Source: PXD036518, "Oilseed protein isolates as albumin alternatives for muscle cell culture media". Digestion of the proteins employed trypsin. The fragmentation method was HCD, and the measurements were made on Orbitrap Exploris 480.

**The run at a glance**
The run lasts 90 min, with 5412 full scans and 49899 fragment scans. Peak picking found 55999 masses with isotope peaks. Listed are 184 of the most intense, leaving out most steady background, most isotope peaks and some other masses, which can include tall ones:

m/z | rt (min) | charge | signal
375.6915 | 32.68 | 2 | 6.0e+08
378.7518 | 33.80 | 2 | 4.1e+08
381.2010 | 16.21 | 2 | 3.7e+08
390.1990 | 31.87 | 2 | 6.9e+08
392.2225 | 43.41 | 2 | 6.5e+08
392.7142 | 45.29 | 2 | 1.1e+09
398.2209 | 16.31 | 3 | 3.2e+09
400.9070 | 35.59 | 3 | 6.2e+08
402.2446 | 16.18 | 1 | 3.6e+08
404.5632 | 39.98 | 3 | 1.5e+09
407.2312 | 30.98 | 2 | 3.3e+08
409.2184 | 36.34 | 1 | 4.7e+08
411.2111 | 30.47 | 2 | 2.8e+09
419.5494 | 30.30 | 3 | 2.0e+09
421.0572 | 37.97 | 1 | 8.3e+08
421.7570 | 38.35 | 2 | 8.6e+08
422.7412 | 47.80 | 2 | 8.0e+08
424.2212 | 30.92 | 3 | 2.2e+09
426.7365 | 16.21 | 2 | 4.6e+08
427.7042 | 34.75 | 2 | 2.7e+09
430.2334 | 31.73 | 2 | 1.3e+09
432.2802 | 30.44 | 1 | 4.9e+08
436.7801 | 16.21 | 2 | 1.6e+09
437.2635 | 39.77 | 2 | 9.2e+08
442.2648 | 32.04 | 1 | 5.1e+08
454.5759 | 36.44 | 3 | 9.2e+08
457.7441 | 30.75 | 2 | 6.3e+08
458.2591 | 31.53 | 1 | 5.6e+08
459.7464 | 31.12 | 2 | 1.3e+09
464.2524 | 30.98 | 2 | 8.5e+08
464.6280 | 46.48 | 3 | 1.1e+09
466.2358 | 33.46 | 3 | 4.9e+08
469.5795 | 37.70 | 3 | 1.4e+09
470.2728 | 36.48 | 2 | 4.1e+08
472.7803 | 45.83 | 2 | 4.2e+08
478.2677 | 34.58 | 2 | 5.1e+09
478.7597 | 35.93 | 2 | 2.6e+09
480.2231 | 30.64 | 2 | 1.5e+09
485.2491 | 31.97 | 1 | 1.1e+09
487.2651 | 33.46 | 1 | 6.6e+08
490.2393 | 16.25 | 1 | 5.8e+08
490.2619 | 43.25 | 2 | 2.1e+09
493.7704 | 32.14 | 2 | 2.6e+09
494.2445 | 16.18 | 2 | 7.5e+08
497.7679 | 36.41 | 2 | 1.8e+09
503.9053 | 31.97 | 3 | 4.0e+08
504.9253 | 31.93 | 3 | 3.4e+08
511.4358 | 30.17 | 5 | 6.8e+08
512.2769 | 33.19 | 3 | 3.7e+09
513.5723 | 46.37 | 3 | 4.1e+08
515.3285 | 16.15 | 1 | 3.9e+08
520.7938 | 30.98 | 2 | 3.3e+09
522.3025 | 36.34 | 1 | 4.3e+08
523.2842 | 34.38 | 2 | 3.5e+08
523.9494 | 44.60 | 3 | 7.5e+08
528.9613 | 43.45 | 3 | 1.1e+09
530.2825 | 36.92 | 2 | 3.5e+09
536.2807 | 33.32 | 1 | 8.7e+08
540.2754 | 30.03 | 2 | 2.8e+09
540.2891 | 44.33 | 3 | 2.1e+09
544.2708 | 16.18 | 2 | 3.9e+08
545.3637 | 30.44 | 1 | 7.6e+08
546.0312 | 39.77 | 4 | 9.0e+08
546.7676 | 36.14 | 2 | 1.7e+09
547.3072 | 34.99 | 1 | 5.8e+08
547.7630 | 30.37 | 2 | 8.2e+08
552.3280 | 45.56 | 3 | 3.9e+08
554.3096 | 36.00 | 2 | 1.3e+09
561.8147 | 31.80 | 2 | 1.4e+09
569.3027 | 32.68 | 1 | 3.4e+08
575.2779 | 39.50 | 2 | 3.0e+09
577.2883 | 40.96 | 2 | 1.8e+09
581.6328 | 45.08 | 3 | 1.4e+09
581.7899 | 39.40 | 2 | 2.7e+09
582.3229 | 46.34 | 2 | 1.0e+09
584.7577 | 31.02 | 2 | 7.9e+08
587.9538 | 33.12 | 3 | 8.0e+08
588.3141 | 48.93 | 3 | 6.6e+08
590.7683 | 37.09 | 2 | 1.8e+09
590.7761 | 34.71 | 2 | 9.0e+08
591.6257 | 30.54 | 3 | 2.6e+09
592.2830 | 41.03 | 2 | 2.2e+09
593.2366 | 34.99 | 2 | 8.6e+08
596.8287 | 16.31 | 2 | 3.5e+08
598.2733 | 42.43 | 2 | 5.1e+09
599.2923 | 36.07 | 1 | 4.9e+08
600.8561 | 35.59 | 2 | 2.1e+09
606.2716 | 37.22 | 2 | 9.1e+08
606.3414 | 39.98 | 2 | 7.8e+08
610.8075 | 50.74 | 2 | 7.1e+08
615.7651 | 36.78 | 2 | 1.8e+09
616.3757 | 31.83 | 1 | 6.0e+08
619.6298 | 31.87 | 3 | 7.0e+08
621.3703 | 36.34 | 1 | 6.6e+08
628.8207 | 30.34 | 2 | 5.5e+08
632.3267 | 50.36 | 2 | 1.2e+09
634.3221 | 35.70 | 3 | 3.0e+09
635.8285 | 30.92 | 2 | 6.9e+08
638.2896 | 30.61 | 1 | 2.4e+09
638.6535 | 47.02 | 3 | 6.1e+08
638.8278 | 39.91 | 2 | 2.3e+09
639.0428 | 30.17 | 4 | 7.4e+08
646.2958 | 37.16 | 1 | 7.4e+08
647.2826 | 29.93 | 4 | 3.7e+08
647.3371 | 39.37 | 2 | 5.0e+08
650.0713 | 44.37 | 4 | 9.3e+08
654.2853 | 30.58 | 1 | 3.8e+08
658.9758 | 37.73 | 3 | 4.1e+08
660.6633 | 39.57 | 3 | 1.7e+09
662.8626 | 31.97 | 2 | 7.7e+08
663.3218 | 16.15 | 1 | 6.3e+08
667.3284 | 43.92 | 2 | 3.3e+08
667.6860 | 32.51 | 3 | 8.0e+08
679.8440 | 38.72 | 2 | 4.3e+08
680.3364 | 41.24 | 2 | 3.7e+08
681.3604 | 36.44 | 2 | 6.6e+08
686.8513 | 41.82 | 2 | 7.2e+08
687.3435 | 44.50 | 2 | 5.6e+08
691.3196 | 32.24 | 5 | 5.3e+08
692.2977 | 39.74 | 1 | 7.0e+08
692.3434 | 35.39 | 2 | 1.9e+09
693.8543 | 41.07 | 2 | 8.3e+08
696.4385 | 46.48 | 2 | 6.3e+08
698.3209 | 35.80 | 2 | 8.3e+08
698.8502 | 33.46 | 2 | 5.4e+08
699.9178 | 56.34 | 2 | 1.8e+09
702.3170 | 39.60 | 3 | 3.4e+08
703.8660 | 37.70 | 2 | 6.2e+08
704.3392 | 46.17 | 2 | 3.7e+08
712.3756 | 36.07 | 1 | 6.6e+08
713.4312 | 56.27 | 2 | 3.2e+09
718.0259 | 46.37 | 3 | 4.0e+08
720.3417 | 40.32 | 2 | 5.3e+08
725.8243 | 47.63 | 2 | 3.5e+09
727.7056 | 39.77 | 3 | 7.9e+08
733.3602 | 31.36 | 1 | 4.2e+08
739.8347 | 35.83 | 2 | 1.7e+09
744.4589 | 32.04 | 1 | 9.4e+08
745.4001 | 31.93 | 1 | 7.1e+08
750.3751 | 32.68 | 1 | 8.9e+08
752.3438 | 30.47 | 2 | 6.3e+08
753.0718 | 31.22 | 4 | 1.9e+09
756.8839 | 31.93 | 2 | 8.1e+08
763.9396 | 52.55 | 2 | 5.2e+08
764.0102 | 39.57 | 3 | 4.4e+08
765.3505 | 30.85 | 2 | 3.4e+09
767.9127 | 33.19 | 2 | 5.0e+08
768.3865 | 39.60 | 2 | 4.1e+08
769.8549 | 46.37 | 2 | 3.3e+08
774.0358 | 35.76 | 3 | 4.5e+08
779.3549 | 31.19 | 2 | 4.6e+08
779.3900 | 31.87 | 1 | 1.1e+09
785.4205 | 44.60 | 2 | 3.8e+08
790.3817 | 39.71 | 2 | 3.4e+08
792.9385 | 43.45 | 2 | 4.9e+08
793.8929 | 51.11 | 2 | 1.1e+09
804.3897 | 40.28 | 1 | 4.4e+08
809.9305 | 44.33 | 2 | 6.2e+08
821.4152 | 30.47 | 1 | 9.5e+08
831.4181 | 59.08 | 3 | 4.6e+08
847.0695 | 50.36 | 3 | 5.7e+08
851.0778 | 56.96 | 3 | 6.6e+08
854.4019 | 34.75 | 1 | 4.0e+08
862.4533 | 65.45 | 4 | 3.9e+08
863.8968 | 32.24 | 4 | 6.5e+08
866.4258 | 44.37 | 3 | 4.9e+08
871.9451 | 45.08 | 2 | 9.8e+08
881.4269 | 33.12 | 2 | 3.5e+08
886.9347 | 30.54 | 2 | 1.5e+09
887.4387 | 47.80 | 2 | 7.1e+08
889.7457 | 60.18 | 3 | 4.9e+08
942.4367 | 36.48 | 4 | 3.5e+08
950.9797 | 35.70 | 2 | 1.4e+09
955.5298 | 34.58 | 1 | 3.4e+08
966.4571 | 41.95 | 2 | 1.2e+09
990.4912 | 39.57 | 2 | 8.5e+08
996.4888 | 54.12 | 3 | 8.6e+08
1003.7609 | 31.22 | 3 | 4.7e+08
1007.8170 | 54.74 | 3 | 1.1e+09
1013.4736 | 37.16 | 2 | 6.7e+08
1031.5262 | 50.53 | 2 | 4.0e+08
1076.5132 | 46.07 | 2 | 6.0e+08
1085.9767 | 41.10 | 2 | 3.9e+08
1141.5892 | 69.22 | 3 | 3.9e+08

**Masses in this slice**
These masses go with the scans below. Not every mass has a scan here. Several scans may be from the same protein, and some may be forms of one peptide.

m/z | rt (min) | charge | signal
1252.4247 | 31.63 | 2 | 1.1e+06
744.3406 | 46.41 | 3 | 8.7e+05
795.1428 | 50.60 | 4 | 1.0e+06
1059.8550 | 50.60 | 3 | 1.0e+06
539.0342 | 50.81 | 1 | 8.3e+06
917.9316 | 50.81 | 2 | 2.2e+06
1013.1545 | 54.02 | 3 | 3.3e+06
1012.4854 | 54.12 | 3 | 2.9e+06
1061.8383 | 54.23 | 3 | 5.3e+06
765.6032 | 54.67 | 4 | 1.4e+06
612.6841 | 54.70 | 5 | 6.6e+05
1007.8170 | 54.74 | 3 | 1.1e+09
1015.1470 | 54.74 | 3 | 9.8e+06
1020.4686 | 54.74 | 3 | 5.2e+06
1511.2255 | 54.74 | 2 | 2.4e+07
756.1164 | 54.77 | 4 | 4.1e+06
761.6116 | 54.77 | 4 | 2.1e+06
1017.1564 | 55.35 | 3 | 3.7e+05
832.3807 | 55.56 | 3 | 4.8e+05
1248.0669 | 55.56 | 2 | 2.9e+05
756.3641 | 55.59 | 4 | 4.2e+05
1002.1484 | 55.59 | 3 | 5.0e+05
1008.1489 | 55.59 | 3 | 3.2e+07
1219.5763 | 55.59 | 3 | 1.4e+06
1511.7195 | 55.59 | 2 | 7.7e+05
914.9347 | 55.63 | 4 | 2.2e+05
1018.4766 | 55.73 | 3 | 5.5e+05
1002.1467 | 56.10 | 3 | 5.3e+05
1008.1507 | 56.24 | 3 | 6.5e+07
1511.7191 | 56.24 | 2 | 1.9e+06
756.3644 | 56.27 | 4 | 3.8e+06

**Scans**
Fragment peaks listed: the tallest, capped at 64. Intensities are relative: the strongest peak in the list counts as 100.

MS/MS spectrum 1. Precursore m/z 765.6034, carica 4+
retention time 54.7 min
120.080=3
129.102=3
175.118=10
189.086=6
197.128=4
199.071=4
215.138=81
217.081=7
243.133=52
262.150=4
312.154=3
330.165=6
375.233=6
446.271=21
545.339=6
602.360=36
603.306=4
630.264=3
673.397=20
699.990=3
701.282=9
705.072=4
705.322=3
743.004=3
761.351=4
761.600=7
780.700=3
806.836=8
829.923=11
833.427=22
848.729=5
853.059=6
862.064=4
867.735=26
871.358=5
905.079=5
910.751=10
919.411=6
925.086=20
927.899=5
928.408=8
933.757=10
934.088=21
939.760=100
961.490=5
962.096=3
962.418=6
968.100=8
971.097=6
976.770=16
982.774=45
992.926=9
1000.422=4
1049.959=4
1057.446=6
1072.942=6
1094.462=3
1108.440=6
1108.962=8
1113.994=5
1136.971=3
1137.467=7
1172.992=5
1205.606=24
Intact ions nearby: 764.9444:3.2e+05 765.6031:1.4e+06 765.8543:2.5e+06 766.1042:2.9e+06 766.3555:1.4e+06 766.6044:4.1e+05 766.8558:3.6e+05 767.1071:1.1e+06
ID: IESEGGFIETWNPNNKPFQC(+57.02)AGVALSR, carrying a calcium ion in place of two protons (+37.947 Da) at an undetermined site
Confidence in the match: probable
Protein: Glycinin G2 (GY2, P04405) (or a close relative)
Assigned peaks:
imm. F: 120.080
y1: 175.118
int(ES-CO): 189.086
int(ES-H2O): 199.071
a2: 215.138
int(ES): 217.081
b2: 243.133
y2: 262.150
b3-H2O: 312.154
b3: 330.165
y3: 375.233
y4: 446.271
y5: 545.339
y6: 602.360
y11(2+): 603.306
y7: 673.397
y25(4+): 705.072
y25(4+) isotope: 705.322
y19(3+): 743.004
precursor-NH3(4+): 761.351
precursor-NH3(4+) isotope: 761.600
y20(3+): 780.700
y15(2+): 829.923
y8: 833.427
y22(3+): 848.729
y23(3+): 867.735
y24(3+): 910.751
b16(2+): 927.899
b16(2+) isotope: 928.408
y25(3+): 939.760
y9: 961.490
y26(3+): 982.774
b18(2+): 1049.959
b19(2+): 1113.994
y11: 1205.606

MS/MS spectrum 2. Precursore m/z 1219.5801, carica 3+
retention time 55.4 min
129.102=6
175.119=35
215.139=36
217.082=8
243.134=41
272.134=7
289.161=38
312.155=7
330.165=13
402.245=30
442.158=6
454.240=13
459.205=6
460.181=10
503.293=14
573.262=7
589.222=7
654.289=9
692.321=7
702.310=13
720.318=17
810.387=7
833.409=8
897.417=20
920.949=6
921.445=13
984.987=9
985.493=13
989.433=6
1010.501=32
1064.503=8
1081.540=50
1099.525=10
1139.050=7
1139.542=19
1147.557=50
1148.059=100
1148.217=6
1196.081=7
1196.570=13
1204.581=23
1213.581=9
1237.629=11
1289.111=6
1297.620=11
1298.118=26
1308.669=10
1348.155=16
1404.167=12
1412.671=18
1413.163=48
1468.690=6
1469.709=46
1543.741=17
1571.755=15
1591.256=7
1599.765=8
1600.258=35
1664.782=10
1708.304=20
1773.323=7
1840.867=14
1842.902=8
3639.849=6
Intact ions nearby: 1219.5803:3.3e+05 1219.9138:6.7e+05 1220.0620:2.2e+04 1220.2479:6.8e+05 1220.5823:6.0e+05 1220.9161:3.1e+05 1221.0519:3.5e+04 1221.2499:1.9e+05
Relative to scan 1, this peptide measures about 597.33 Da heavier. Shared peaks include scan 1's b2, b3 and y1.
ID: IESEGGFIETWNPNNKPFQC(+57.02)AGVALSRC(+47.98)TLNR
Confidence in the match: probable
Protein: Glycinin G2 (GY2, P04405) (or a close relative)
Assigned peaks:
y1: 175.119
a2: 215.139
int(ES): 217.082
b2: 243.134
y2-NH3: 272.134
y2: 289.161
b3-H2O: 312.155
b3: 330.165
y3: 402.245
int(PNNK): 454.240
b4: 459.205
y4: 503.293
y5: 654.289
a7: 692.321
b7-H2O: 702.310
b7: 720.318
y6: 810.387
b8: 833.409
y7: 897.417
y16(2+): 920.949
y16(2+) isotope: 921.445
y17(2+): 984.987
y17(2+) isotope: 985.493
y8: 1010.501
y9-NH3: 1064.503
y9: 1081.540
y20-NH3(2+): 1139.050
y20(2+): 1147.557
y20(2+) isotope: 1148.059
y21(2+): 1204.581
precursor-H2O(3+): 1213.581
y11: 1237.629
y22-NH3(2+): 1289.111
y22(2+): 1297.620
y22(2+) isotope: 1298.118
y12: 1308.669
y23(2+): 1348.155
y24(2+): 1412.671
y24(2+) isotope: 1413.163
y13: 1468.690
y28-NH3(2+): 1591.256
y28(2+): 1599.765
y16: 1840.867

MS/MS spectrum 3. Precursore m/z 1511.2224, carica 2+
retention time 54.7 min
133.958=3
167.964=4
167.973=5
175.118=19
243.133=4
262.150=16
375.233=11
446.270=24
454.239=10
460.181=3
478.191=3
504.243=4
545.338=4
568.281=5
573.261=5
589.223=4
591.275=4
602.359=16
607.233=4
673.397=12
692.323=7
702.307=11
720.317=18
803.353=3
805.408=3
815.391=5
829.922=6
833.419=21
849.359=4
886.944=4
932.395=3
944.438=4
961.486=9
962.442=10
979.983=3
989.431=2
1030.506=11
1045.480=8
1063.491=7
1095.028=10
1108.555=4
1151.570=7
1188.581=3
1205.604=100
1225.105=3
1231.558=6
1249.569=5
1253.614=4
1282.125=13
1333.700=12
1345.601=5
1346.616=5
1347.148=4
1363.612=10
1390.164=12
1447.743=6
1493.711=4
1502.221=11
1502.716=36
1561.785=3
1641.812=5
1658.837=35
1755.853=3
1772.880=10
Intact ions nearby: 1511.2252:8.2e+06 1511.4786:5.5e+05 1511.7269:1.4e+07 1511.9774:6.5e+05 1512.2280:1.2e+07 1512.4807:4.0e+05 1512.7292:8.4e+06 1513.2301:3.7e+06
Against scan 1, the neutral mass is about 37.95 Da lighter. Shared peaks include scan 1's y3, y4, y5, y6, y7, y9, y11 and y15(2+).
ID: IESEGGFIETWNPNNKPFQC(+57.02)AGVALSR
Confidence in the match: confident
Protein: Glycinin G2 (GY2, P04405) (or a close relative)
Assigned peaks:
y1: 175.118
b2: 243.133
y2: 262.150
y3: 375.233
y4: 446.270
int(PNNK): 454.239
y5: 545.338
y6: 602.359
y7: 673.397
a7: 692.323
b7-H2O: 702.307
b7: 720.317
b8-H2O: 815.391
y15(2+): 829.922
y16(2+): 886.944
b9-H2O: 944.438
y9: 961.486
b9: 962.442
y17(2+): 979.983
y18(2+): 1030.506
b10-H2O: 1045.480
b10: 1063.491
y10: 1108.555
y20(2+): 1151.570
y11-NH3: 1188.581
y11: 1205.604
y21(2+): 1225.105
b11-H2O: 1231.558
b11: 1249.569
y22(2+): 1253.614
y23(2+): 1282.125
y12: 1333.700
b12-H2O: 1345.601
b12-H2O isotope: 1346.616
b12: 1363.612
y25(2+): 1390.164
y13: 1447.743
precursor-H2O(2+): 1502.221
precursor-NH3(2+): 1502.716
y14: 1561.785
y15-NH3: 1641.812
y15: 1658.837
y16-NH3: 1755.853
y16: 1772.880

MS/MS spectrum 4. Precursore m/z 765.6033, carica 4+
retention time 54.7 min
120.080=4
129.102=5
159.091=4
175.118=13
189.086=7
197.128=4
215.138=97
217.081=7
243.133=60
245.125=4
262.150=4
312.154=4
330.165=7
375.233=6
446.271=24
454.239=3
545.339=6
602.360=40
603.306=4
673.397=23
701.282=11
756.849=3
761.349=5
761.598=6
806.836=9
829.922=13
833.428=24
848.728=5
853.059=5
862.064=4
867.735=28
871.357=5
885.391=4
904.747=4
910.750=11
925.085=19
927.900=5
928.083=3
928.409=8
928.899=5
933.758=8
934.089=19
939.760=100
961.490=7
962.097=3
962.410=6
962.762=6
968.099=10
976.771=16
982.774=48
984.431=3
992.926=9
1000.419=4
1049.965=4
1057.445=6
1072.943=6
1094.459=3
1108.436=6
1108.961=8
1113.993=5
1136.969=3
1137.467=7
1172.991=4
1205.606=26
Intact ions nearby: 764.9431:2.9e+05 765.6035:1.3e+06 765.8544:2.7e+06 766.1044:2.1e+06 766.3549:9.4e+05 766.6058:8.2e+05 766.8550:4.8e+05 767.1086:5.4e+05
Same precursor as scan 1 and at about the same time. Shared peaks include that scan's y11, y11(2+), y15(2+), y22(3+), y23(3+), y24(3+), y25(3+) and y26(3+).
ID: IESEGGFIETWNPNNKPFQC(+57.02)AGVALSR and a calcium ion in place of two protons (+37.947 Da), position not fixed by the fragments
Confidence in the match: probable
Protein: Glycinin G2 (GY2, P04405) (or a close relative)
Assigned peaks:
imm. F: 120.080
imm. W: 159.091
y1: 175.118
int(ES-CO): 189.086
a2: 215.138
int(ES): 217.081
b2: 243.133
y2-NH3: 245.125
y2: 262.150
b3-H2O: 312.154
b3: 330.165
y3: 375.233
y4: 446.271
int(PNNK): 454.239
y5: 545.339
y6: 602.360
y11(2+): 603.306
y7: 673.397
precursor-NH3(4+): 761.349
precursor-NH3(4+) isotope: 761.598
y15(2+): 829.922
y8: 833.428
y22(3+): 848.728
y23(3+): 867.735
y24(3+): 910.750
b16(2+): 927.900
b16(2+) isotope: 928.409
y25(3+): 939.760
y9: 961.490
y26(3+): 982.774
b18(2+): 1049.965
b19(2+): 1113.993
y11: 1205.606

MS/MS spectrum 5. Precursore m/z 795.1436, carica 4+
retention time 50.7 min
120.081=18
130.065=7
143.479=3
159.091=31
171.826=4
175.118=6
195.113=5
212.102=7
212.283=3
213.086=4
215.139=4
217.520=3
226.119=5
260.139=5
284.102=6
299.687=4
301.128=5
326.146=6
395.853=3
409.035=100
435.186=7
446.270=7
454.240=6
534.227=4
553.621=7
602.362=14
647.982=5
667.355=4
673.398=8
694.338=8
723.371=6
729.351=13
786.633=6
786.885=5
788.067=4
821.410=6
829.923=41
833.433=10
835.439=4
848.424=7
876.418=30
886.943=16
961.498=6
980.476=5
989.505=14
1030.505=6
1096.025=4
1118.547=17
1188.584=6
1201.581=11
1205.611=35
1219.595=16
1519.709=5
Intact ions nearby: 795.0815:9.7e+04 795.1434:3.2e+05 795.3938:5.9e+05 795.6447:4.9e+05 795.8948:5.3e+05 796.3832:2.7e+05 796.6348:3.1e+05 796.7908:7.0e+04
Against scan 3, the neutral mass is about 156.12 Da heavier. Recurring here: scan 3's y4, y6, y7, y9, y11, y15(2+), y16(2+) and y18(2+). Moved by the same mass: that scan's b7 to 876.418 (b8 here), b9 to 1118.547 (b10 here), b10 to 1219.595 (b11 here), b12 to 1519.709 (b13 here).
ID: RIESEGGFIETWNPNNKPFQC(+57.02)AGVALSR
Confidence in the match: confident
Protein: Glycinin G2 (GY2, P04405) (or a close relative)
Assigned peaks:
imm. F: 120.081
imm. W: 159.091
y1: 175.118
int(NP): 212.102
int(WN): 301.128
int(NPN): 326.146
y4: 446.270
int(PNNK): 454.240
y15(3+): 553.621
y6: 602.362
y12(2+): 667.355
y7: 673.398
b12-H2O(2+): 694.338
b7: 729.351
y15-NH3(2+): 821.410
y15(2+): 829.923
y8: 833.433
a8: 848.424
b8: 876.418
y16(2+): 886.943
y9: 961.498
b9: 989.505
y18(2+): 1030.505
b10: 1118.547
y11-NH3: 1188.584
b11-H2O: 1201.581
y11: 1205.611
b11: 1219.595
b13: 1519.709

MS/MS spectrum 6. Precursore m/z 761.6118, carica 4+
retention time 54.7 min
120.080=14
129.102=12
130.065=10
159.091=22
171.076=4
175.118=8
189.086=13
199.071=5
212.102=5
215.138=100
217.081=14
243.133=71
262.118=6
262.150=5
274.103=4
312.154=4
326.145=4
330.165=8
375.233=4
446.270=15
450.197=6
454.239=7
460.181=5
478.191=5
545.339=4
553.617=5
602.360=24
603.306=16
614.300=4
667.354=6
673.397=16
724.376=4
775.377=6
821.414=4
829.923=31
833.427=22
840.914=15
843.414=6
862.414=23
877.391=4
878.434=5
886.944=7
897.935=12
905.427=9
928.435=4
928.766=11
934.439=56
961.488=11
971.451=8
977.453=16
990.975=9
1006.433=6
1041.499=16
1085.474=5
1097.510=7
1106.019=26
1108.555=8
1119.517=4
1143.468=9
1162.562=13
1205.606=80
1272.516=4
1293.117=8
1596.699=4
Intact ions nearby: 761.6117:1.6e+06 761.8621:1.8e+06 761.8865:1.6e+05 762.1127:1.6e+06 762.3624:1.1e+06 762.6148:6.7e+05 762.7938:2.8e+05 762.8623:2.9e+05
Against scan 3, this peptide measures about 21.99 Da heavier. Shared peaks include that scan's y5, y6, y7, y9, y10, y11, y15(2+) and y16(2+). Shifted by that mass, divided by the ion's charge: that scan's b10 to 1085.474, y20(2+) to 1162.562, y23(2+) to 1293.117.
ID: IESEGGFIETWNPNNKPFQC(+57.02)AGVALSR with a sodium ion in place of a proton (+21.982 Da); the site is not settled
Confidence in the match: probable
Protein: Glycinin G2 (GY2, P04405) (or a close relative)
Assigned peaks:
imm. F: 120.080
imm. W: 159.091
y1: 175.118
int(ES-CO): 189.086
int(ES-H2O): 199.071
int(NP): 212.102
a2: 215.138
int(ES): 217.081
b2: 243.133
int(GGF): 262.118
y2: 262.150
int(SEG): 274.103
b3-H2O: 312.154
int(NPN): 326.145
b3: 330.165
y3: 375.233
y4: 446.270
int(PNNK): 454.239
y5: 545.339
y15(3+): 553.617
y6: 602.360
y11(2+): 603.306
y12(2+): 667.354
y7: 673.397
y13(2+): 724.376
y20(3+): 775.377
y15-NH3(2+): 821.414
y15(2+): 829.923
y8: 833.427
y22(3+): 843.414
y23(3+): 862.414
y16-NH3(2+): 878.434
y16(2+): 886.944
y24(3+): 905.427
y25(3+): 934.439
y9: 961.488
y26(3+): 977.453
b10: 1085.474
y10: 1108.555
y20(2+): 1162.562
y11: 1205.606
y23(2+): 1293.117
b14: 1596.699

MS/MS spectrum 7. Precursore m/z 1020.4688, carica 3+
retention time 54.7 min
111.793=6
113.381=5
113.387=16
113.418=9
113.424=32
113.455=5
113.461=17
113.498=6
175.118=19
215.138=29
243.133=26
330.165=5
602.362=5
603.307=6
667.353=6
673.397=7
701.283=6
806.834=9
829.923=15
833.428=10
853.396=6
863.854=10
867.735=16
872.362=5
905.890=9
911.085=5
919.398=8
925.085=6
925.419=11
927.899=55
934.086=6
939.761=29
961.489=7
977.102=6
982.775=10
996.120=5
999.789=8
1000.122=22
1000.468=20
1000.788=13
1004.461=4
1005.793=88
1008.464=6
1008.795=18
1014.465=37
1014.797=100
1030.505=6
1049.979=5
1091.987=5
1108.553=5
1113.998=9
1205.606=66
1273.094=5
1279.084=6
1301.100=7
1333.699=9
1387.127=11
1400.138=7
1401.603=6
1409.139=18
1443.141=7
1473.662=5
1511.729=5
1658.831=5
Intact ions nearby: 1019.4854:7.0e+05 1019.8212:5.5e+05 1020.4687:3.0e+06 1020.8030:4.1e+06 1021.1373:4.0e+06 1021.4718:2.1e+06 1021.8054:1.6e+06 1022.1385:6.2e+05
The same neutral mass as scan 1, in a different charge state and at about the same time. Recurring here: that scan's y7, y8, y9, y11, y11(2+), y15(2+), y25(3+) and y26(3+).
ID: IESEGGFIETWNPNNKPFQC(+57.02)AGVALSR + a calcium ion in place of two protons (+37.947 Da) (site open)
Confidence in the match: probable
Protein: Glycinin G2 (GY2, P04405) (or a close relative)
Assigned peaks:
y1: 175.118
a2: 215.138
b2: 243.133
b3: 330.165
y6: 602.362
y11(2+): 603.307
y12(2+): 667.353
y7: 673.397
y15(2+): 829.923
y8: 833.428
b16(2+): 927.899
y25(3+): 939.761
y9: 961.489
y26(3+): 982.775
precursor-H2O(3+): 1014.465
precursor-NH3(3+): 1014.797
y18(2+): 1030.505
y10: 1108.553
b19(2+): 1113.998
y11: 1205.606
y23(2+): 1301.100
y12: 1333.699
y25-H2O(2+): 1400.138
y25(2+): 1409.139
b26(2+): 1443.141
y26(2+): 1473.662
y15: 1658.831

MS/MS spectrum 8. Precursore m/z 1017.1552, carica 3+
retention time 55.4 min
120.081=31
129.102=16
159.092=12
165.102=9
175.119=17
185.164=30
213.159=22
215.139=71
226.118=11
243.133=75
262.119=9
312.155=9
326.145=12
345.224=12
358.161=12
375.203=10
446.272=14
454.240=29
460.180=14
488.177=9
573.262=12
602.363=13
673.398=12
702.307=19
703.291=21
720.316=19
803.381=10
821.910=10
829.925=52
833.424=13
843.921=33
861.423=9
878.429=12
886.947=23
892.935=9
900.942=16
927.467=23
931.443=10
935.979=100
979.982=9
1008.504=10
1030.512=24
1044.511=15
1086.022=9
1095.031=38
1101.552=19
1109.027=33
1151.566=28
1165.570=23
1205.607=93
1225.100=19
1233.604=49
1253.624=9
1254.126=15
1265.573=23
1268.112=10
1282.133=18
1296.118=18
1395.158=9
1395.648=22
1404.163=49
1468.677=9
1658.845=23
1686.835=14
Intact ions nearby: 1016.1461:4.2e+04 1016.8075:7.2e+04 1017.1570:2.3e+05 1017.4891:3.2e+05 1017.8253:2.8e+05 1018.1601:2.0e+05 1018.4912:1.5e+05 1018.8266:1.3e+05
ID: unassigned

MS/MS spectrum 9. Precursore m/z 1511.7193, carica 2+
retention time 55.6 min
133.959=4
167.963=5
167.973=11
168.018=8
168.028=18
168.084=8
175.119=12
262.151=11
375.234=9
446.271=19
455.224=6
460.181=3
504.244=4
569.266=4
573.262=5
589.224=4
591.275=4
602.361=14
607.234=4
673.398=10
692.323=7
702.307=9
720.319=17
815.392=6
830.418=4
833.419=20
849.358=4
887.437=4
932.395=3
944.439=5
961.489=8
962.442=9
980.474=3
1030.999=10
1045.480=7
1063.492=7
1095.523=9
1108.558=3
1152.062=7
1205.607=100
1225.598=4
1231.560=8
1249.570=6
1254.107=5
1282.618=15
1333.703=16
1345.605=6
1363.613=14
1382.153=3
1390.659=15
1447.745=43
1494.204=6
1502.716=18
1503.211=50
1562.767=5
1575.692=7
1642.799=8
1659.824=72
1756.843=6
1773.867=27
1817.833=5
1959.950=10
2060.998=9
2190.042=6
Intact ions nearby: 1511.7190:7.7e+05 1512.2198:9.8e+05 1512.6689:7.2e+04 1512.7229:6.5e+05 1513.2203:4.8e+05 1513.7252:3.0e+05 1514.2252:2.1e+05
Compared with scan 3, this peptide measures about 0.99 Da heavier. Recurring here: scan 3's y4, y6, y7, y9, y10, y11, y12 and y13. Moved by the same mass, divided by the ion's charge: scan 3's y14 to 1562.767, y15 to 1659.824, y15(2+) to 830.418, y16 to 1773.867, y16(2+) to 887.437.
ID: IESEGGFIETWNPN(+0.98)NKPFQC(+57.02)AGVALSR
Confidence in the match: confident
Protein: Glycinin G2 (GY2, P04405) (or a close relative)
Assigned peaks:
y1: 175.119
y2: 262.151
y3: 375.234
y4: 446.271
int(PN(+0.98)NK): 455.224
y6: 602.361
y7: 673.398
a7: 692.323
b7-H2O: 702.307
b7: 720.319
b8-H2O: 815.392
y15(2+): 830.418
y16(2+): 887.437
b9-H2O: 944.439
y9: 961.489
b9: 962.442
y17(2+): 980.474
y18(2+): 1030.999
b10-H2O: 1045.480
b10: 1063.492
y10: 1108.558
y20(2+): 1152.062
y11: 1205.607
y21(2+): 1225.598
b11-H2O: 1231.560
b11: 1249.570
y22(2+): 1254.107
y23(2+): 1282.618
y12: 1333.703
b12-H2O: 1345.605
b12: 1363.613
y25-NH3(2+): 1382.153
y25(2+): 1390.659
y13: 1447.745
precursor-H2O(2+): 1502.716
precursor-NH3(2+): 1503.211
y14: 1562.767
b14: 1575.692
y15-NH3: 1642.799
y15: 1659.824
y16-NH3: 1756.843
y16: 1773.867
b16: 1817.833
y17: 1959.950
y18: 2060.998

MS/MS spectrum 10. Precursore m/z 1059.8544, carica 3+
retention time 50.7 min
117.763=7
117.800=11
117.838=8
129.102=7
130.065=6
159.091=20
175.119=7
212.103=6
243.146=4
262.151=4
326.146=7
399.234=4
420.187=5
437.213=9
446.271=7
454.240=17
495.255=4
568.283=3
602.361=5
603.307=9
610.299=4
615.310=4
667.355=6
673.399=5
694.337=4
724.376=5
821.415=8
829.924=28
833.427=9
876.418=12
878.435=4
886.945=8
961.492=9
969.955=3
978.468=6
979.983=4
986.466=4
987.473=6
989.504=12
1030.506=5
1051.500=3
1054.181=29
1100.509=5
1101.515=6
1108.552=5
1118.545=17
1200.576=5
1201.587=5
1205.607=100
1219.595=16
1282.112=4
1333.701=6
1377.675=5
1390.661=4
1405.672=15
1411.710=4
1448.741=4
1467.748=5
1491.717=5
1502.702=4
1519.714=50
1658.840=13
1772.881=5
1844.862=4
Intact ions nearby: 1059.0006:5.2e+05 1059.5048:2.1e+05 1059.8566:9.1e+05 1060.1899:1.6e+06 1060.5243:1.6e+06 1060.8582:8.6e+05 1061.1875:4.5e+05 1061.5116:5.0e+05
The same neutral mass as scan 5, in a different charge state and at about the same time. The peaks in common include that scan's y7, y8, y9, y11, y12(2+), y15(2+), y16(2+) and y18(2+).
ID: RIESEGGFIETWNPNNKPFQC(+57.02)AGVALSR
Confidence in the match: confident
Protein: Glycinin G2 (GY2, P04405) (or a close relative)
Assigned peaks:
imm. W: 159.091
y1: 175.119
int(NP): 212.103
int(NK): 243.146
y2: 262.151
int(NPN): 326.146
b3: 399.234
y4: 446.271
int(PNNK): 454.240
b9(2+): 495.255
y6: 602.361
y11(2+): 603.307
b11(2+): 610.299
b5: 615.310
y12(2+): 667.355
y7: 673.399
b12-H2O(2+): 694.337
y13(2+): 724.376
y15-NH3(2+): 821.415
y15(2+): 829.924
y8: 833.427
b8: 876.418
y16-NH3(2+): 878.435
y16(2+): 886.945
y9: 961.492
b17-NH3(2+): 978.468
y17(2+): 979.983
b9: 989.504
y18(2+): 1030.506
precursor-NH3(3+): 1054.181
b10-NH3: 1101.515
y10: 1108.552
b10: 1118.545
b11-H2O: 1201.587
y11: 1205.607
b11: 1219.595
y12: 1333.701
a12: 1377.675
b12: 1405.672
a13: 1491.717
b13: 1519.714
y15: 1658.840
y16: 1772.881
b16: 1844.862

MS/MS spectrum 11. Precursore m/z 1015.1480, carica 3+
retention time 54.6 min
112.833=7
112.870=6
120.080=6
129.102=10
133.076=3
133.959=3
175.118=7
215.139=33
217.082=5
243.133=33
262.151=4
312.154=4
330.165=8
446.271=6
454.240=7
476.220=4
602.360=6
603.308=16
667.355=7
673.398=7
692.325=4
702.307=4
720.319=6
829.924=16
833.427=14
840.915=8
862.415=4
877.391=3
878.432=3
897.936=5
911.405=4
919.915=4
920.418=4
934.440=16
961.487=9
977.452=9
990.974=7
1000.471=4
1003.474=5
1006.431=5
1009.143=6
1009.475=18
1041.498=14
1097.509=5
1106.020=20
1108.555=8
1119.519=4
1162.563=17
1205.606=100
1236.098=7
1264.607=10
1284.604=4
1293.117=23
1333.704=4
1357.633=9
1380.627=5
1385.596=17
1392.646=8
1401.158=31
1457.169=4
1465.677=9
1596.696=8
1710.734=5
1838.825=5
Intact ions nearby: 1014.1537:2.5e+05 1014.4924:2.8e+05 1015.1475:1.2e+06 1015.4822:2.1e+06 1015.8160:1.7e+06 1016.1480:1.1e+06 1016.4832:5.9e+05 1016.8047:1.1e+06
Same neutral mass and time as scan 6, whose y11(2+), y12(2+), y15(2+), y20(2+), y23(2+), y23(3+), y25(3+) and y26(3+) are here too. So this is probably the same peptide, though this scan can't settle it alone.
ID: no confident match

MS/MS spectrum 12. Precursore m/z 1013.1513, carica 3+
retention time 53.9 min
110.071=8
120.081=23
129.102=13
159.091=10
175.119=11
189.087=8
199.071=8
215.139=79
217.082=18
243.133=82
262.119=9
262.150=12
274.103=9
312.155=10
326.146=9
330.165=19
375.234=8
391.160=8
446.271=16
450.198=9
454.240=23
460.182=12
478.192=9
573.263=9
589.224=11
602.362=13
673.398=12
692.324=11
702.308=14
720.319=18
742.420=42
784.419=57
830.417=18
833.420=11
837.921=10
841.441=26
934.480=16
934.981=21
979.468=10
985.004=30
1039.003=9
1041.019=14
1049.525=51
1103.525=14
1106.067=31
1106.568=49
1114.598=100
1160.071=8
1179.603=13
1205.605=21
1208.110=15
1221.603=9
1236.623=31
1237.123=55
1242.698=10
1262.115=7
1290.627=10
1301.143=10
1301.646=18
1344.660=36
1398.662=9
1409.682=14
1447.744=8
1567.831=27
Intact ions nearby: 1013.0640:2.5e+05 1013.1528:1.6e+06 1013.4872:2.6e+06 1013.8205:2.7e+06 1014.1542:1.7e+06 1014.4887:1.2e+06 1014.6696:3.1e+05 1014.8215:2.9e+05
Relative to scan 3, this peptide measures about 16.00 Da heavier. Shared peaks include scan 3's y1, y2, y3, y4, y6, y7, y11 and y13. Shifted by that mass, divided by the ion's charge: scan 3's y15(2+) to 837.921.
ID: IESEGGFIETWNP(+15.99)NNKPFQC(+57.02)AGVALSR
Confidence in the match: possible
Could also be: IESEGGFIETW(+15.99)NPNNKPFQC(+57.02)AGVALSR (unlikely)
The fragments leave the site open.
Protein: Glycinin G2 (GY2, P04405) (or a close relative), if the peptide is right
Assigned peaks, assuming the first:
imm. F: 120.081
imm. W: 159.091
y1: 175.119
a2: 215.139
b2: 243.133
int(GGF): 262.119
y2: 262.150
int(SEG): 274.103
b3-H2O: 312.155
b3: 330.165
y3: 375.234
int(EGGF): 391.160
y4: 446.271
int(NNKP): 454.240
y6: 602.362
y7: 673.398
a7: 692.324
b7-H2O: 702.308
b7: 720.319
y15(2+): 837.921
y17-NH3(2+): 979.468
y11: 1205.605
y13: 1447.744

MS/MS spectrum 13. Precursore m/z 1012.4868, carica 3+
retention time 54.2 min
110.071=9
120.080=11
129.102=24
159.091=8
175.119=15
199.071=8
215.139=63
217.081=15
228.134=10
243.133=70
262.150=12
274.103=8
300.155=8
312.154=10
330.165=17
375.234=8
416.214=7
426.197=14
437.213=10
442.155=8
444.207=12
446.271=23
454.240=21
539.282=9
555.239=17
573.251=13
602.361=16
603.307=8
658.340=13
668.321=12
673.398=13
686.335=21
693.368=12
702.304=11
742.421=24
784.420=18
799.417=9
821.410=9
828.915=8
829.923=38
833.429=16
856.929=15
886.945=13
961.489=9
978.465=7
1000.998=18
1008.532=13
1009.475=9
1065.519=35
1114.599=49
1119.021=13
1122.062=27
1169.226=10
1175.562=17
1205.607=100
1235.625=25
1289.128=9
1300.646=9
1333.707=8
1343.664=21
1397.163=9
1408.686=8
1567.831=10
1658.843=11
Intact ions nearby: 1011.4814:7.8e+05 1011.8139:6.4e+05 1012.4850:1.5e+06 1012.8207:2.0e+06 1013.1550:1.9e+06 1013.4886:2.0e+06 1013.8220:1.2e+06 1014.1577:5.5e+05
Relative to scan 3, this peptide measures about 14.01 Da heavier. Recurring here: scan 3's y6, y7, y9, y11, y12, y15, y15(2+) and y16(2+). Shifted by that mass, divided by the ion's charge: scan 3's y23(2+) to 1289.128, y25(2+) to 1397.163.
ID: IESEGGFIE(+14.02)TWNPNNKPFQC(+57.02)AGVALSR
Confidence in the match: likely
Could also be: IESEGGIFE(+14.02)TWNPNNKPFQC(+57.02)AGVALSR (unlikely)
The peaks leave doubt about the order of one residue pair.
Protein: Glycinin G2 (GY2, P04405) (or a close relative), if the peptide is right
Assigned peaks, assuming the first:
imm. F: 120.080
imm. W: 159.091
y1: 175.119
int(ES-H2O): 199.071
a2: 215.139
int(ES): 217.081
int(AGV): 228.134
b2: 243.133
y2: 262.150
int(SEG): 274.103
b3-H2O: 312.154
b3: 330.165
y3: 375.234
y4: 446.271
int(PNNK): 454.240
b6-H2O: 555.239
b6: 573.251
y6: 602.361
y11(2+): 603.307
y7: 673.398
b7-H2O: 702.304
y15-NH3(2+): 821.410
y15(2+): 829.923
y8: 833.429
y16(2+): 886.945
y9: 961.489
y11: 1205.607
y23(2+): 1289.128
y12: 1333.707
y25(2+): 1397.163
y15: 1658.843

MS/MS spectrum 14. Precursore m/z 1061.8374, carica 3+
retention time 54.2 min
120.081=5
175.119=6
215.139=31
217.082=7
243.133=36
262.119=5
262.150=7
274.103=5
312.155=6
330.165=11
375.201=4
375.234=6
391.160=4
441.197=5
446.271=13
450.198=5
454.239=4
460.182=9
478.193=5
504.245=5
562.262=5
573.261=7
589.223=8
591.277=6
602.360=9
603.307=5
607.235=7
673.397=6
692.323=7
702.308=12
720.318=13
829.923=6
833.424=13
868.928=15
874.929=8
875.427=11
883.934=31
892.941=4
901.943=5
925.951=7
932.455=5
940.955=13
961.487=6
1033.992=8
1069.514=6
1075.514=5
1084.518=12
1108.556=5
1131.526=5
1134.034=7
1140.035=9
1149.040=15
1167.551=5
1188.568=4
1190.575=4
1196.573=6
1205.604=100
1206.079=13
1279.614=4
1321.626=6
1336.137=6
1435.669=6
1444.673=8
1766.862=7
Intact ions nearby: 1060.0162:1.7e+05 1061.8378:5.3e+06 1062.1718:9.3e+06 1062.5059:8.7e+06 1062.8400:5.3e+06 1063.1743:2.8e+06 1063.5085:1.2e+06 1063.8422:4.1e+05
Relative to scan 3, the neutral mass is about 162.06 Da heavier. Recurring here: scan 3's y2, y3, y4, y6, y7, y9, y10 and y11.
ID: IESEGGFIETWNPNNK(+162.05)PFQC(+57.02)AGVALSR
Confidence in the match: likely
Protein: Glycinin G2 (GY2, P04405) (or a close relative), if the peptide is right
Assigned peaks:
imm. F: 120.081
y1: 175.119
a2: 215.139
int(ES): 217.082
b2: 243.133
int(GGF): 262.119
y2: 262.150
int(SEG): 274.103
b3-H2O: 312.155
b3: 330.165
int(GGFI): 375.201
y3: 375.234
int(EGGF): 391.160
b4-H2O: 441.197
y4: 446.271
y6: 602.360
y11(2+): 603.307
y7: 673.397
a7: 692.323
b7-H2O: 702.308
b7: 720.318
y8: 833.424
y15-H2O(2+): 901.943
y9: 961.487
y10: 1108.556
y11: 1205.604

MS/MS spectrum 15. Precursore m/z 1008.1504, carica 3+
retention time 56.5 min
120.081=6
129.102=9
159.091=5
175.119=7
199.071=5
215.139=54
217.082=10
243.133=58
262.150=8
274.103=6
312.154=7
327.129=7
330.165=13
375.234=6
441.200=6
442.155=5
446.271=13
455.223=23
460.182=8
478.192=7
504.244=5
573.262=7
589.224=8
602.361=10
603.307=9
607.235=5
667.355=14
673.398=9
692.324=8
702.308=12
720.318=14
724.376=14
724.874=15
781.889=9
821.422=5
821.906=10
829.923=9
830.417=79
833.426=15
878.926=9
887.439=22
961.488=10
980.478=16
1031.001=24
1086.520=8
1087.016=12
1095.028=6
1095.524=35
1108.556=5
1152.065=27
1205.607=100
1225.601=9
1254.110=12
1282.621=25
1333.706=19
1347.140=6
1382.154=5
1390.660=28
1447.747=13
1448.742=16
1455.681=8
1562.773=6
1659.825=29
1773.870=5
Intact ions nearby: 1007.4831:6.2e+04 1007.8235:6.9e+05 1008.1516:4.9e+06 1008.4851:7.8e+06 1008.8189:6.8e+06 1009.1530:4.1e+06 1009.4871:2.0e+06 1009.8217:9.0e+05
The same neutral mass as scan 9, at another charge. Shared peaks include scan 9's y16(2+), y17(2+), y18(2+), y20(2+), y21(2+), y22(2+), y23(2+) and y25(2+).
ID: IESEGGFIETWNPN(+0.98)NKPFQC(+57.02)AGVALSR
Confidence in the match: probable
Could also be: IESEGGFIETWNPNN(+0.98)KPFQC(+57.02)AGVALSR (unlikely)
The fragments leave the site open.
Protein: Glycinin G2 (GY2, P04405) (or a close relative)
Assigned peaks, assuming the first:
imm. F: 120.081
imm. W: 159.091
y1: 175.119
int(ES-H2O): 199.071
a2: 215.139
int(ES): 217.082
b2: 243.133
y2: 262.150
int(SEG): 274.103
b3-H2O: 312.154
int(NPN(+0.98)): 327.129
b3: 330.165
y3: 375.234
b4-H2O: 441.200
y4: 446.271
int(PN(+0.98)NK): 455.223
y6: 602.361
y11(2+): 603.307
y12(2+): 667.355
y7: 673.398
a7: 692.324
b7-H2O: 702.308
b7: 720.318
y13(2+): 724.376
y13(2+) isotope: 724.874
y14(2+): 781.889
y15-NH3(2+): 821.906
y15(2+): 830.417
y8: 833.426
y16-NH3(2+): 878.926
y16(2+): 887.439
y9: 961.488
y17(2+): 980.478
y18(2+): 1031.001
y10: 1108.556
y20(2+): 1152.065
y11: 1205.607
y21(2+): 1225.601
y22(2+): 1254.110
y23(2+): 1282.621
y12: 1333.706
y24(2+): 1347.140
y25-NH3(2+): 1382.154
y25(2+): 1390.660
y13: 1447.747
y13 isotope: 1448.742
y14: 1562.773
y15: 1659.825
y16: 1773.870

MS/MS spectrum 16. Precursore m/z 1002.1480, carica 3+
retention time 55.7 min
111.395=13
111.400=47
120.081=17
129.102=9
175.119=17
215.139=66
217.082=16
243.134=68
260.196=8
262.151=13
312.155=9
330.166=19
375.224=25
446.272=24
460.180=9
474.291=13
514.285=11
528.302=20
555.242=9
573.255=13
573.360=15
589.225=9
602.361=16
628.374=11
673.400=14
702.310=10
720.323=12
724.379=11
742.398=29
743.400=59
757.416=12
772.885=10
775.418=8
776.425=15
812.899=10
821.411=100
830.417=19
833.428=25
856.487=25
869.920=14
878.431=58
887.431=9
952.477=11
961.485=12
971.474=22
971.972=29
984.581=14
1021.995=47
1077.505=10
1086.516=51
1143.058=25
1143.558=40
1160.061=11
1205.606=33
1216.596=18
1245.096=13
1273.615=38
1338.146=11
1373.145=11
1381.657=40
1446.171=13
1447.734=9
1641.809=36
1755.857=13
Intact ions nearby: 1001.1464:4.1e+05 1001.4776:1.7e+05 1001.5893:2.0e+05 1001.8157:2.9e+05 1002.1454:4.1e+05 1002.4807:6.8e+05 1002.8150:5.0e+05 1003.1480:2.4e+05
Against scan 3, the neutral mass is about 17.01 Da lighter. Recurring here: that scan's y1, y2, y4, y6, y7, y9, y11 and y13. Moved by the same mass, divided by the ion's charge: scan 3's y15 to 1641.809, y15(2+) to 821.411, y16 to 1755.857, y16(2+) to 878.431, y17(2+) to 971.474.
ID: IESEGGFIETWNPN(-17.03)NKPFQC(+57.02)AGVALSR
Confidence in the match: likely
Could also be: IESEGGFIETWNPNN(-17.03)KPFQC(+57.02)AGVALSR (unlikely)
The fragments leave the site open.
Protein: Glycinin G2 (GY2, P04405) (or a close relative), if the peptide is right
Assigned peaks, assuming the first:
imm. F: 120.081
y1: 175.119
a2: 215.139
int(ES): 217.082
b2: 243.134
y2: 262.151
b3-H2O: 312.155
b3: 330.166
y4: 446.272
b6-H2O: 555.242
b6: 573.255
y6: 602.361
y7: 673.400
b7-H2O: 702.310
b7: 720.323
y13(2+): 724.379
y14(2+): 772.885
y15-NH3(2+): 812.899
y15(2+): 821.411
y8: 833.428
y16-NH3(2+): 869.920
y16(2+): 878.431
y9: 961.485
y17(2+): 971.474
y17(2+) isotope: 971.972
y18(2+): 1021.995
b19-H2O(2+): 1077.505
y20(2+): 1143.058
y20(2+) isotope: 1143.558
y11: 1205.606
y21(2+): 1216.596
y22(2+): 1245.096
y23(2+): 1273.615
y24(2+): 1338.146
y25-NH3(2+): 1373.145
y25(2+): 1381.657
y26(2+): 1446.171
y13: 1447.734
y15: 1641.809
y16: 1755.857

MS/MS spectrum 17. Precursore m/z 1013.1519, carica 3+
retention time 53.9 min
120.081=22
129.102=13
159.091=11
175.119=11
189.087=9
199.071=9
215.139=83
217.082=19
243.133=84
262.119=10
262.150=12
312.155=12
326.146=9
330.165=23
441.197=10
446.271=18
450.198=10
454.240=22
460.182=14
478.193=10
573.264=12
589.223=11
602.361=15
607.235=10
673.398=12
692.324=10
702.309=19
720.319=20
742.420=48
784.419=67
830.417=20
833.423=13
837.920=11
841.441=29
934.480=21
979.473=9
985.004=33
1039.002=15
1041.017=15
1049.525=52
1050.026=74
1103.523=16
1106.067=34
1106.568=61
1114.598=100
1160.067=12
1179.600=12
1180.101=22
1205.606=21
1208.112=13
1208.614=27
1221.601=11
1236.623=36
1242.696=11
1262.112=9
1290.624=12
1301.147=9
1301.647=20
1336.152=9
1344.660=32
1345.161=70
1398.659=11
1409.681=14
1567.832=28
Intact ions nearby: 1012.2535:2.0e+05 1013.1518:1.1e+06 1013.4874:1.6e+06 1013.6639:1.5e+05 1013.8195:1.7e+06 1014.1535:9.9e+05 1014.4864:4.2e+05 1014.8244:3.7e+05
ID: IESEGGFIETWNP(+15.99)NNKPFQC(+57.02)AGVALSR
Confidence in the match: unlikely
Could also be: IESEGGFIETWNPNNKP(+15.99)FQC(+57.02)AGVALSR (unlikely)
The fragments leave the site open.
Protein: Glycinin G2 (GY2, P04405) (or a close relative), if the peptide is right
Assigned peaks, assuming the first:
imm. F: 120.081
imm. W: 159.091
y1: 175.119
a2: 215.139
b2: 243.133
int(GGF): 262.119
y2: 262.150
b3-H2O: 312.155
b3: 330.165
b4-H2O: 441.197
y4: 446.271
int(NNKP): 454.240
y6: 602.361
y7: 673.398
a7: 692.324
b7-H2O: 702.309
b7: 720.319
y8: 833.423
y15(2+): 837.920
y17-NH3(2+): 979.473
y11: 1205.606

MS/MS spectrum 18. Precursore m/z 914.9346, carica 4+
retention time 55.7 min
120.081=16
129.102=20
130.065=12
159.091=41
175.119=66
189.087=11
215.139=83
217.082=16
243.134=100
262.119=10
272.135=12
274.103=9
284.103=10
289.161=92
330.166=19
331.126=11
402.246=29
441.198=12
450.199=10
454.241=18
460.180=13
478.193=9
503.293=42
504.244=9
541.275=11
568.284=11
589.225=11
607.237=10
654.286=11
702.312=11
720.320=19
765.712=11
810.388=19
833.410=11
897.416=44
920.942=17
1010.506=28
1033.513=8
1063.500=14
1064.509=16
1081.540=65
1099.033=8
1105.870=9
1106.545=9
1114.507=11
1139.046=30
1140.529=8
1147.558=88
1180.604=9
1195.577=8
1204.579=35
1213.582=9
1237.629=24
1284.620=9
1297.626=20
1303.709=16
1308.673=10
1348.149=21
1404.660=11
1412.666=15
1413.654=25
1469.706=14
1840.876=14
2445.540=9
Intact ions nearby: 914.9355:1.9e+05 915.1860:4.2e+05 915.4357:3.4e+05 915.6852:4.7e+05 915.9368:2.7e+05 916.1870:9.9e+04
The same neutral mass as scan 2, at another charge and at about the same time. The peaks in common include that scan's y12, y16, y16(2+), y20(2+), y21(2+), y22(2+), y23(2+) and y24(2+).
ID: IESEGGFIETWNPNNKPFQC(+57.02)AGVALSRC(+47.98)TLNR
Confidence in the match: probable
Protein: Glycinin G2 (GY2, P04405) (or a close relative)
Assigned peaks:
imm. F: 120.081
imm. W: 159.091
y1: 175.119
int(ES-CO): 189.087
a2: 215.139
int(ES): 217.082
b2: 243.134
int(GGF): 262.119
y2-NH3: 272.135
int(SEG): 274.103
y2: 289.161
b3: 330.166
int(SEGG): 331.126
y3: 402.246
b4-H2O: 441.198
int(PNNK): 454.241
y4: 503.293
y9(2+): 541.275
y5: 654.286
b7-H2O: 702.312
b7: 720.320
y6: 810.388
b8: 833.410
y7: 897.416
y16(2+): 920.942
y8: 1010.506
b10: 1063.500
y9-NH3: 1064.509
y9: 1081.540
y19(2+): 1099.033
y20-NH3(2+): 1139.046
y20(2+): 1147.558
y10: 1180.604
y21-H2O(2+): 1195.577
y21(2+): 1204.579
y11: 1237.629
y22(2+): 1297.626
y12: 1308.673
y23(2+): 1348.149
y24(2+): 1412.666
y16: 1840.876

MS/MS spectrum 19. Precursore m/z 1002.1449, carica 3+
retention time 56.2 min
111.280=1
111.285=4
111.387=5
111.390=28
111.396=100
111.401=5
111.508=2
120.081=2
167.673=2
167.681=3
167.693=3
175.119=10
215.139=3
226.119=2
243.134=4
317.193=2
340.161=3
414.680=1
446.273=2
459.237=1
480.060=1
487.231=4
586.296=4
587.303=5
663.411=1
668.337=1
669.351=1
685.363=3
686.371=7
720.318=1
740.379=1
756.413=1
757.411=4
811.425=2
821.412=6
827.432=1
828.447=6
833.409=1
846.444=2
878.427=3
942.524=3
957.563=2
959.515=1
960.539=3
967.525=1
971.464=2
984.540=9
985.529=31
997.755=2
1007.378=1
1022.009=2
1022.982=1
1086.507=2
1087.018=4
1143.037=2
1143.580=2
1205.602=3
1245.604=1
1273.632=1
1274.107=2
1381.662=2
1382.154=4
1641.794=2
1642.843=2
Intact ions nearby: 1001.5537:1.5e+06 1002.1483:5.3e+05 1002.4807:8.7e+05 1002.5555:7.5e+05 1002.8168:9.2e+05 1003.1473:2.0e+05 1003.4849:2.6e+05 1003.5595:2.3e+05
ID: IESEGGFIETWNPN(-17.03)NKPFQC(+57.02)AGVALSR
Confidence in the match: unlikely
Could also be: IESEGGFIETWNPNN(-17.03)KPFQC(+57.02)AGVALSR (unlikely)
The fragments leave the site open.
Protein: Glycinin G2 (GY2, P04405) (or a close relative), if the peptide is right
Assigned peaks, assuming the first:
imm. F: 120.081
y1: 175.119
a2: 215.139
b2: 243.134
y4: 446.273
b7: 720.318
y15(2+): 821.412
b8: 833.409
y16(2+): 878.427
y17(2+): 971.464
y18(2+): 1022.009
b19(2+): 1086.507
b19(2+) isotope: 1087.018
y11: 1205.602
y23(2+): 1273.632
y25(2+): 1381.662
y25(2+) isotope: 1382.154
y15: 1641.794

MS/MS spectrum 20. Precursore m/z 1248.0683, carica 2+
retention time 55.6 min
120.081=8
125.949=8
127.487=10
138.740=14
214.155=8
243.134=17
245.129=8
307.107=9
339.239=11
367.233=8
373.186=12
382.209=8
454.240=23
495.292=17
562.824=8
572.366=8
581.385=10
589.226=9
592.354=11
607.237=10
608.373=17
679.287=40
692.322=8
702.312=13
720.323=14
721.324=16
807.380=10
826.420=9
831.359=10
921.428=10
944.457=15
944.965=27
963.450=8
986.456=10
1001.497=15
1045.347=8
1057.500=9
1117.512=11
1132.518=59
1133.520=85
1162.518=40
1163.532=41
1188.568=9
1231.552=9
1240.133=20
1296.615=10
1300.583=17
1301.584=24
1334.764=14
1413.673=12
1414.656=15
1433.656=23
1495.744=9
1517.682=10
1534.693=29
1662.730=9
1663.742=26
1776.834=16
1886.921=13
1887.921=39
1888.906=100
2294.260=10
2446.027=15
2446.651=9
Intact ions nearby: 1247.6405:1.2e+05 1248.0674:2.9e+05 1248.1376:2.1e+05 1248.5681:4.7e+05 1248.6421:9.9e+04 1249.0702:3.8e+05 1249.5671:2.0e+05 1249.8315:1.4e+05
Against scan 3, this peptide measures about 526.31 Da lighter. The peaks in common include scan 3's b2 and b7. Moved by the same mass: that scan's y11 to 679.287 (y6 here), y12 to 807.380 (y7 here), y13 to 921.428 (y8 here), y15 to 1132.518 (y10 here).
ID: IESEGGFIETWNPNNKPFQC(+57.02)AG
Confidence in the match: probable
Protein: Glycinin G2 (GY2, P04405) (or a close relative)
Assigned peaks:
imm. F: 120.081
b2: 243.134
y3: 307.107
y6: 679.287
a7: 692.322
b7-H2O: 702.312
b7: 720.323
y7: 807.380
y8: 921.428
y10: 1132.518
b11-H2O: 1231.552
y14: 1662.730

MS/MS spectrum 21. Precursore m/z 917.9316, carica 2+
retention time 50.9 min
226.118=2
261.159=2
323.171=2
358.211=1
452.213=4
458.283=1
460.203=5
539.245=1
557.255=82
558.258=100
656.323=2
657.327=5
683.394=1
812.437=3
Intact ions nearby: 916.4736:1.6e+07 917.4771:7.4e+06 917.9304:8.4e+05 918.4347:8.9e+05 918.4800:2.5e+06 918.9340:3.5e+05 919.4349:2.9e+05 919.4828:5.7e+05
ID: IESEGGFIETWNPNNK
Confidence in the match: unlikely
Protein: Glycinin G2 (GY2, P04405) (or a close relative), if the peptide is right
Assigned peaks:
y2: 261.159

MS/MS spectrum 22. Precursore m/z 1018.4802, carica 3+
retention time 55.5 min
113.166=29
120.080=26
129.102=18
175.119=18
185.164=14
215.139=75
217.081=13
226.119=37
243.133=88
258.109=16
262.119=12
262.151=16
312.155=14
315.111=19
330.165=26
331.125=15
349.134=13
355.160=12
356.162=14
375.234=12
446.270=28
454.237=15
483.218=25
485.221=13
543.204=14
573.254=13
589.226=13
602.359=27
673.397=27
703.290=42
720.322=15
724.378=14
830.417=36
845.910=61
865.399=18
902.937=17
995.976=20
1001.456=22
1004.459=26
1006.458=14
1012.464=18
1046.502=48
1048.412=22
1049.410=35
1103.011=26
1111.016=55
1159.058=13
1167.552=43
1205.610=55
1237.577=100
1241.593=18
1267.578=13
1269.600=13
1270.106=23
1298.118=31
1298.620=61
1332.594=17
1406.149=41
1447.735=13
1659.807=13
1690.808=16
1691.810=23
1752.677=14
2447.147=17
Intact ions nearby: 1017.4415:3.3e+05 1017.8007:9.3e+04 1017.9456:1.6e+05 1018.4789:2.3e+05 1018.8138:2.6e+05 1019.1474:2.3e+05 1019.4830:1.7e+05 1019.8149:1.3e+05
ID: no reliable match

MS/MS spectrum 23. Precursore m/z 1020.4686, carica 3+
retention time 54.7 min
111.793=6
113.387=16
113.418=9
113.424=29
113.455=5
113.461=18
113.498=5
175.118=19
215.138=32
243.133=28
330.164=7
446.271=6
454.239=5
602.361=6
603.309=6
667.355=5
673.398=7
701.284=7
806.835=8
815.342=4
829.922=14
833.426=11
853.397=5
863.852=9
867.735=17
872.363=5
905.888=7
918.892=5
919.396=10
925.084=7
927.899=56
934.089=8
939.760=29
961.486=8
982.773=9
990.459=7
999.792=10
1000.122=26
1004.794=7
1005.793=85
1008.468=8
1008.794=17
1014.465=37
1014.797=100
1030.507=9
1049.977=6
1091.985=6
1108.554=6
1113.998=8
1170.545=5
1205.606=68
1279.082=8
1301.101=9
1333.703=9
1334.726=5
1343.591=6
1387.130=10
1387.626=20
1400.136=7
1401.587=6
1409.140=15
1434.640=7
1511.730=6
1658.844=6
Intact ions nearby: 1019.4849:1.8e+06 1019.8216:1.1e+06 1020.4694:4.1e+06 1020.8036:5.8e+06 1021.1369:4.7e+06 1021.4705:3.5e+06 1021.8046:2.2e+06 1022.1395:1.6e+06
The same neutral mass as scan 4, at another charge and at about the same time. The peaks in common include scan 4's y7, y8, y9, y11, y11(2+), y15(2+), y25(3+) and y26(3+).
ID: IESEGGFIETWNPNNKPFQC(+57.02)AGVALSR, carrying a calcium ion in place of two protons (+37.947 Da) at an undetermined site
Confidence in the match: probable
Protein: Glycinin G2 (GY2, P04405) (or a close relative)
Assigned peaks:
y1: 175.118
a2: 215.138
b2: 243.133
b3: 330.164
y4: 446.271
int(PNNK): 454.239
y6: 602.361
y11(2+): 603.309
y12(2+): 667.355
y7: 673.398
y15(2+): 829.922
y8: 833.426
b16-H2O(2+): 918.892
b16-H2O(2+) isotope: 919.396
b16(2+): 927.899
y25(3+): 939.760
y9: 961.486
y26(3+): 982.773
precursor-H2O(3+): 1014.465
precursor-NH3(3+): 1014.797
y18(2+): 1030.507
y10: 1108.554
b19(2+): 1113.998
y20(2+): 1170.545
y11: 1205.606
y23(2+): 1301.101
y12: 1333.703
y25-H2O(2+): 1400.136
y25(2+): 1409.140
b26-NH3(2+): 1434.640
y15: 1658.844

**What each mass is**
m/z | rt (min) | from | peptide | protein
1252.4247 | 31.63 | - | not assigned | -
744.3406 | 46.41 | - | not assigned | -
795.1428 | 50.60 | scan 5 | RIESEGGFIETWNPNNKPFQC(+57.02)AGVALSR | GY2 (or a close relative)
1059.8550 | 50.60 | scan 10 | RIESEGGFIETWNPNNKPFQC(+57.02)AGVALSR | GY2 (or a close relative)
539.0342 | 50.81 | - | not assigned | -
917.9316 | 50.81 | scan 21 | IESEGGFIETWNPNNK (only a guess) | GY2 (or a close relative), if the peptide is right
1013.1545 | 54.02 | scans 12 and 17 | IESEGGFIETWNP(+15.99)NNKPFQC(+57.02)AGVALSR (uncertain) | GY2 (or a close relative), if the peptide is right
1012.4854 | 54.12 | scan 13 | IESEGGFIE(+14.02)TWNPNNKPFQC(+57.02)AGVALSR (uncertain) | GY2 (or a close relative), if the peptide is right
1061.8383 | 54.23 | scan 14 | IESEGGFIETWNPNNK(+162.05)PFQC(+57.02)AGVALSR (uncertain) | GY2 (or a close relative), if the peptide is right
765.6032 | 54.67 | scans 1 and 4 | IESEGGFIETWNPNNKPFQC(+57.02)AGVALSR with a calcium ion in place of two protons (+37.947 Da) (unlocalised) | GY2 (or a close relative)
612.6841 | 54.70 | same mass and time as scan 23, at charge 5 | IESEGGFIETWNPNNKPFQC(+57.02)AGVALSR, carrying a calcium ion in place of two protons (+37.947 Da) at an undetermined site | GY2 (or a close relative)
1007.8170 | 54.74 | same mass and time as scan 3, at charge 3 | IESEGGFIETWNPNNKPFQC(+57.02)AGVALSR | GY2 (or a close relative)
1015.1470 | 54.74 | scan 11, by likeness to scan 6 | IESEGGFIETWNPNNKPFQC(+57.02)AGVALSR, carrying a sodium ion in place of a proton (+21.982 Da) at an undetermined site | GY2 (or a close relative)
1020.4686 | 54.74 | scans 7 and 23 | IESEGGFIETWNPNNKPFQC(+57.02)AGVALSR with a calcium ion in place of two protons (+37.947 Da); the site is not settled | GY2 (or a close relative)
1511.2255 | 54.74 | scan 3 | IESEGGFIETWNPNNKPFQC(+57.02)AGVALSR | GY2 (or a close relative)
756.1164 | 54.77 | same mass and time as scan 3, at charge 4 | IESEGGFIETWNPNNKPFQC(+57.02)AGVALSR | GY2 (or a close relative)
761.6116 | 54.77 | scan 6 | IESEGGFIETWNPNNKPFQC(+57.02)AGVALSR and a sodium ion in place of a proton (+21.982 Da), position not fixed by the fragments | GY2 (or a close relative)
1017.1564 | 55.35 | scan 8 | not assigned | -
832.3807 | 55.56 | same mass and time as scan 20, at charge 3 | IESEGGFIETWNPNNKPFQC(+57.02)AG | GY2 (or a close relative)
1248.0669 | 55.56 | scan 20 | IESEGGFIETWNPNNKPFQC(+57.02)AG | GY2 (or a close relative)
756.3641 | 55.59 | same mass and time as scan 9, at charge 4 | IESEGGFIETWNPN(+0.98)NKPFQC(+57.02)AGVALSR | GY2 (or a close relative)
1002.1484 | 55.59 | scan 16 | IESEGGFIETWNPN(-17.03)NKPFQC(+57.02)AGVALSR (uncertain) | GY2 (or a close relative), if the peptide is right
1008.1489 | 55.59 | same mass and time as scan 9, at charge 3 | IESEGGFIETWNPN(+0.98)NKPFQC(+57.02)AGVALSR | GY2 (or a close relative)
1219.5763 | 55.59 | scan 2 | IESEGGFIETWNPNNKPFQC(+57.02)AGVALSRC(+47.98)TLNR | GY2 (or a close relative)
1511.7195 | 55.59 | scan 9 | IESEGGFIETWNPN(+0.98)NKPFQC(+57.02)AGVALSR | GY2 (or a close relative)
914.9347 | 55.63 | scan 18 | IESEGGFIETWNPNNKPFQC(+57.02)AGVALSRC(+47.98)TLNR | GY2 (or a close relative)
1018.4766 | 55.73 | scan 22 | not assigned | -
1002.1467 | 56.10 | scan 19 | IESEGGFIETWNPN(-17.03)NKPFQC(+57.02)AGVALSR (only a guess) | GY2 (or a close relative), if the peptide is right
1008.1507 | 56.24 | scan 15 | IESEGGFIETWNPN(+0.98)NKPFQC(+57.02)AGVALSR (site uncertain) | GY2 (or a close relative)
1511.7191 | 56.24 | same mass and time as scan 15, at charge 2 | IESEGGFIETWNPN(+0.98)NKPFQC(+57.02)AGVALSR (site uncertain) | GY2 (or a close relative)
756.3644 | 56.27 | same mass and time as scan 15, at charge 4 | IESEGGFIETWNPN(+0.98)NKPFQC(+57.02)AGVALSR (site uncertain) | GY2 (or a close relative)

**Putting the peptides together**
- Scans 1, 2, 3, 4, 5, 6, 7, 9, 10, 15, 18, 20 and 23: 4 peptides of Glycinin G2 (GY2, P04405). These scans cover residues 41-73 of its 485 residues. Each could also come from a close relative. Scans 12, 13, 14, 16, 17, 19 and 21 may belong here too.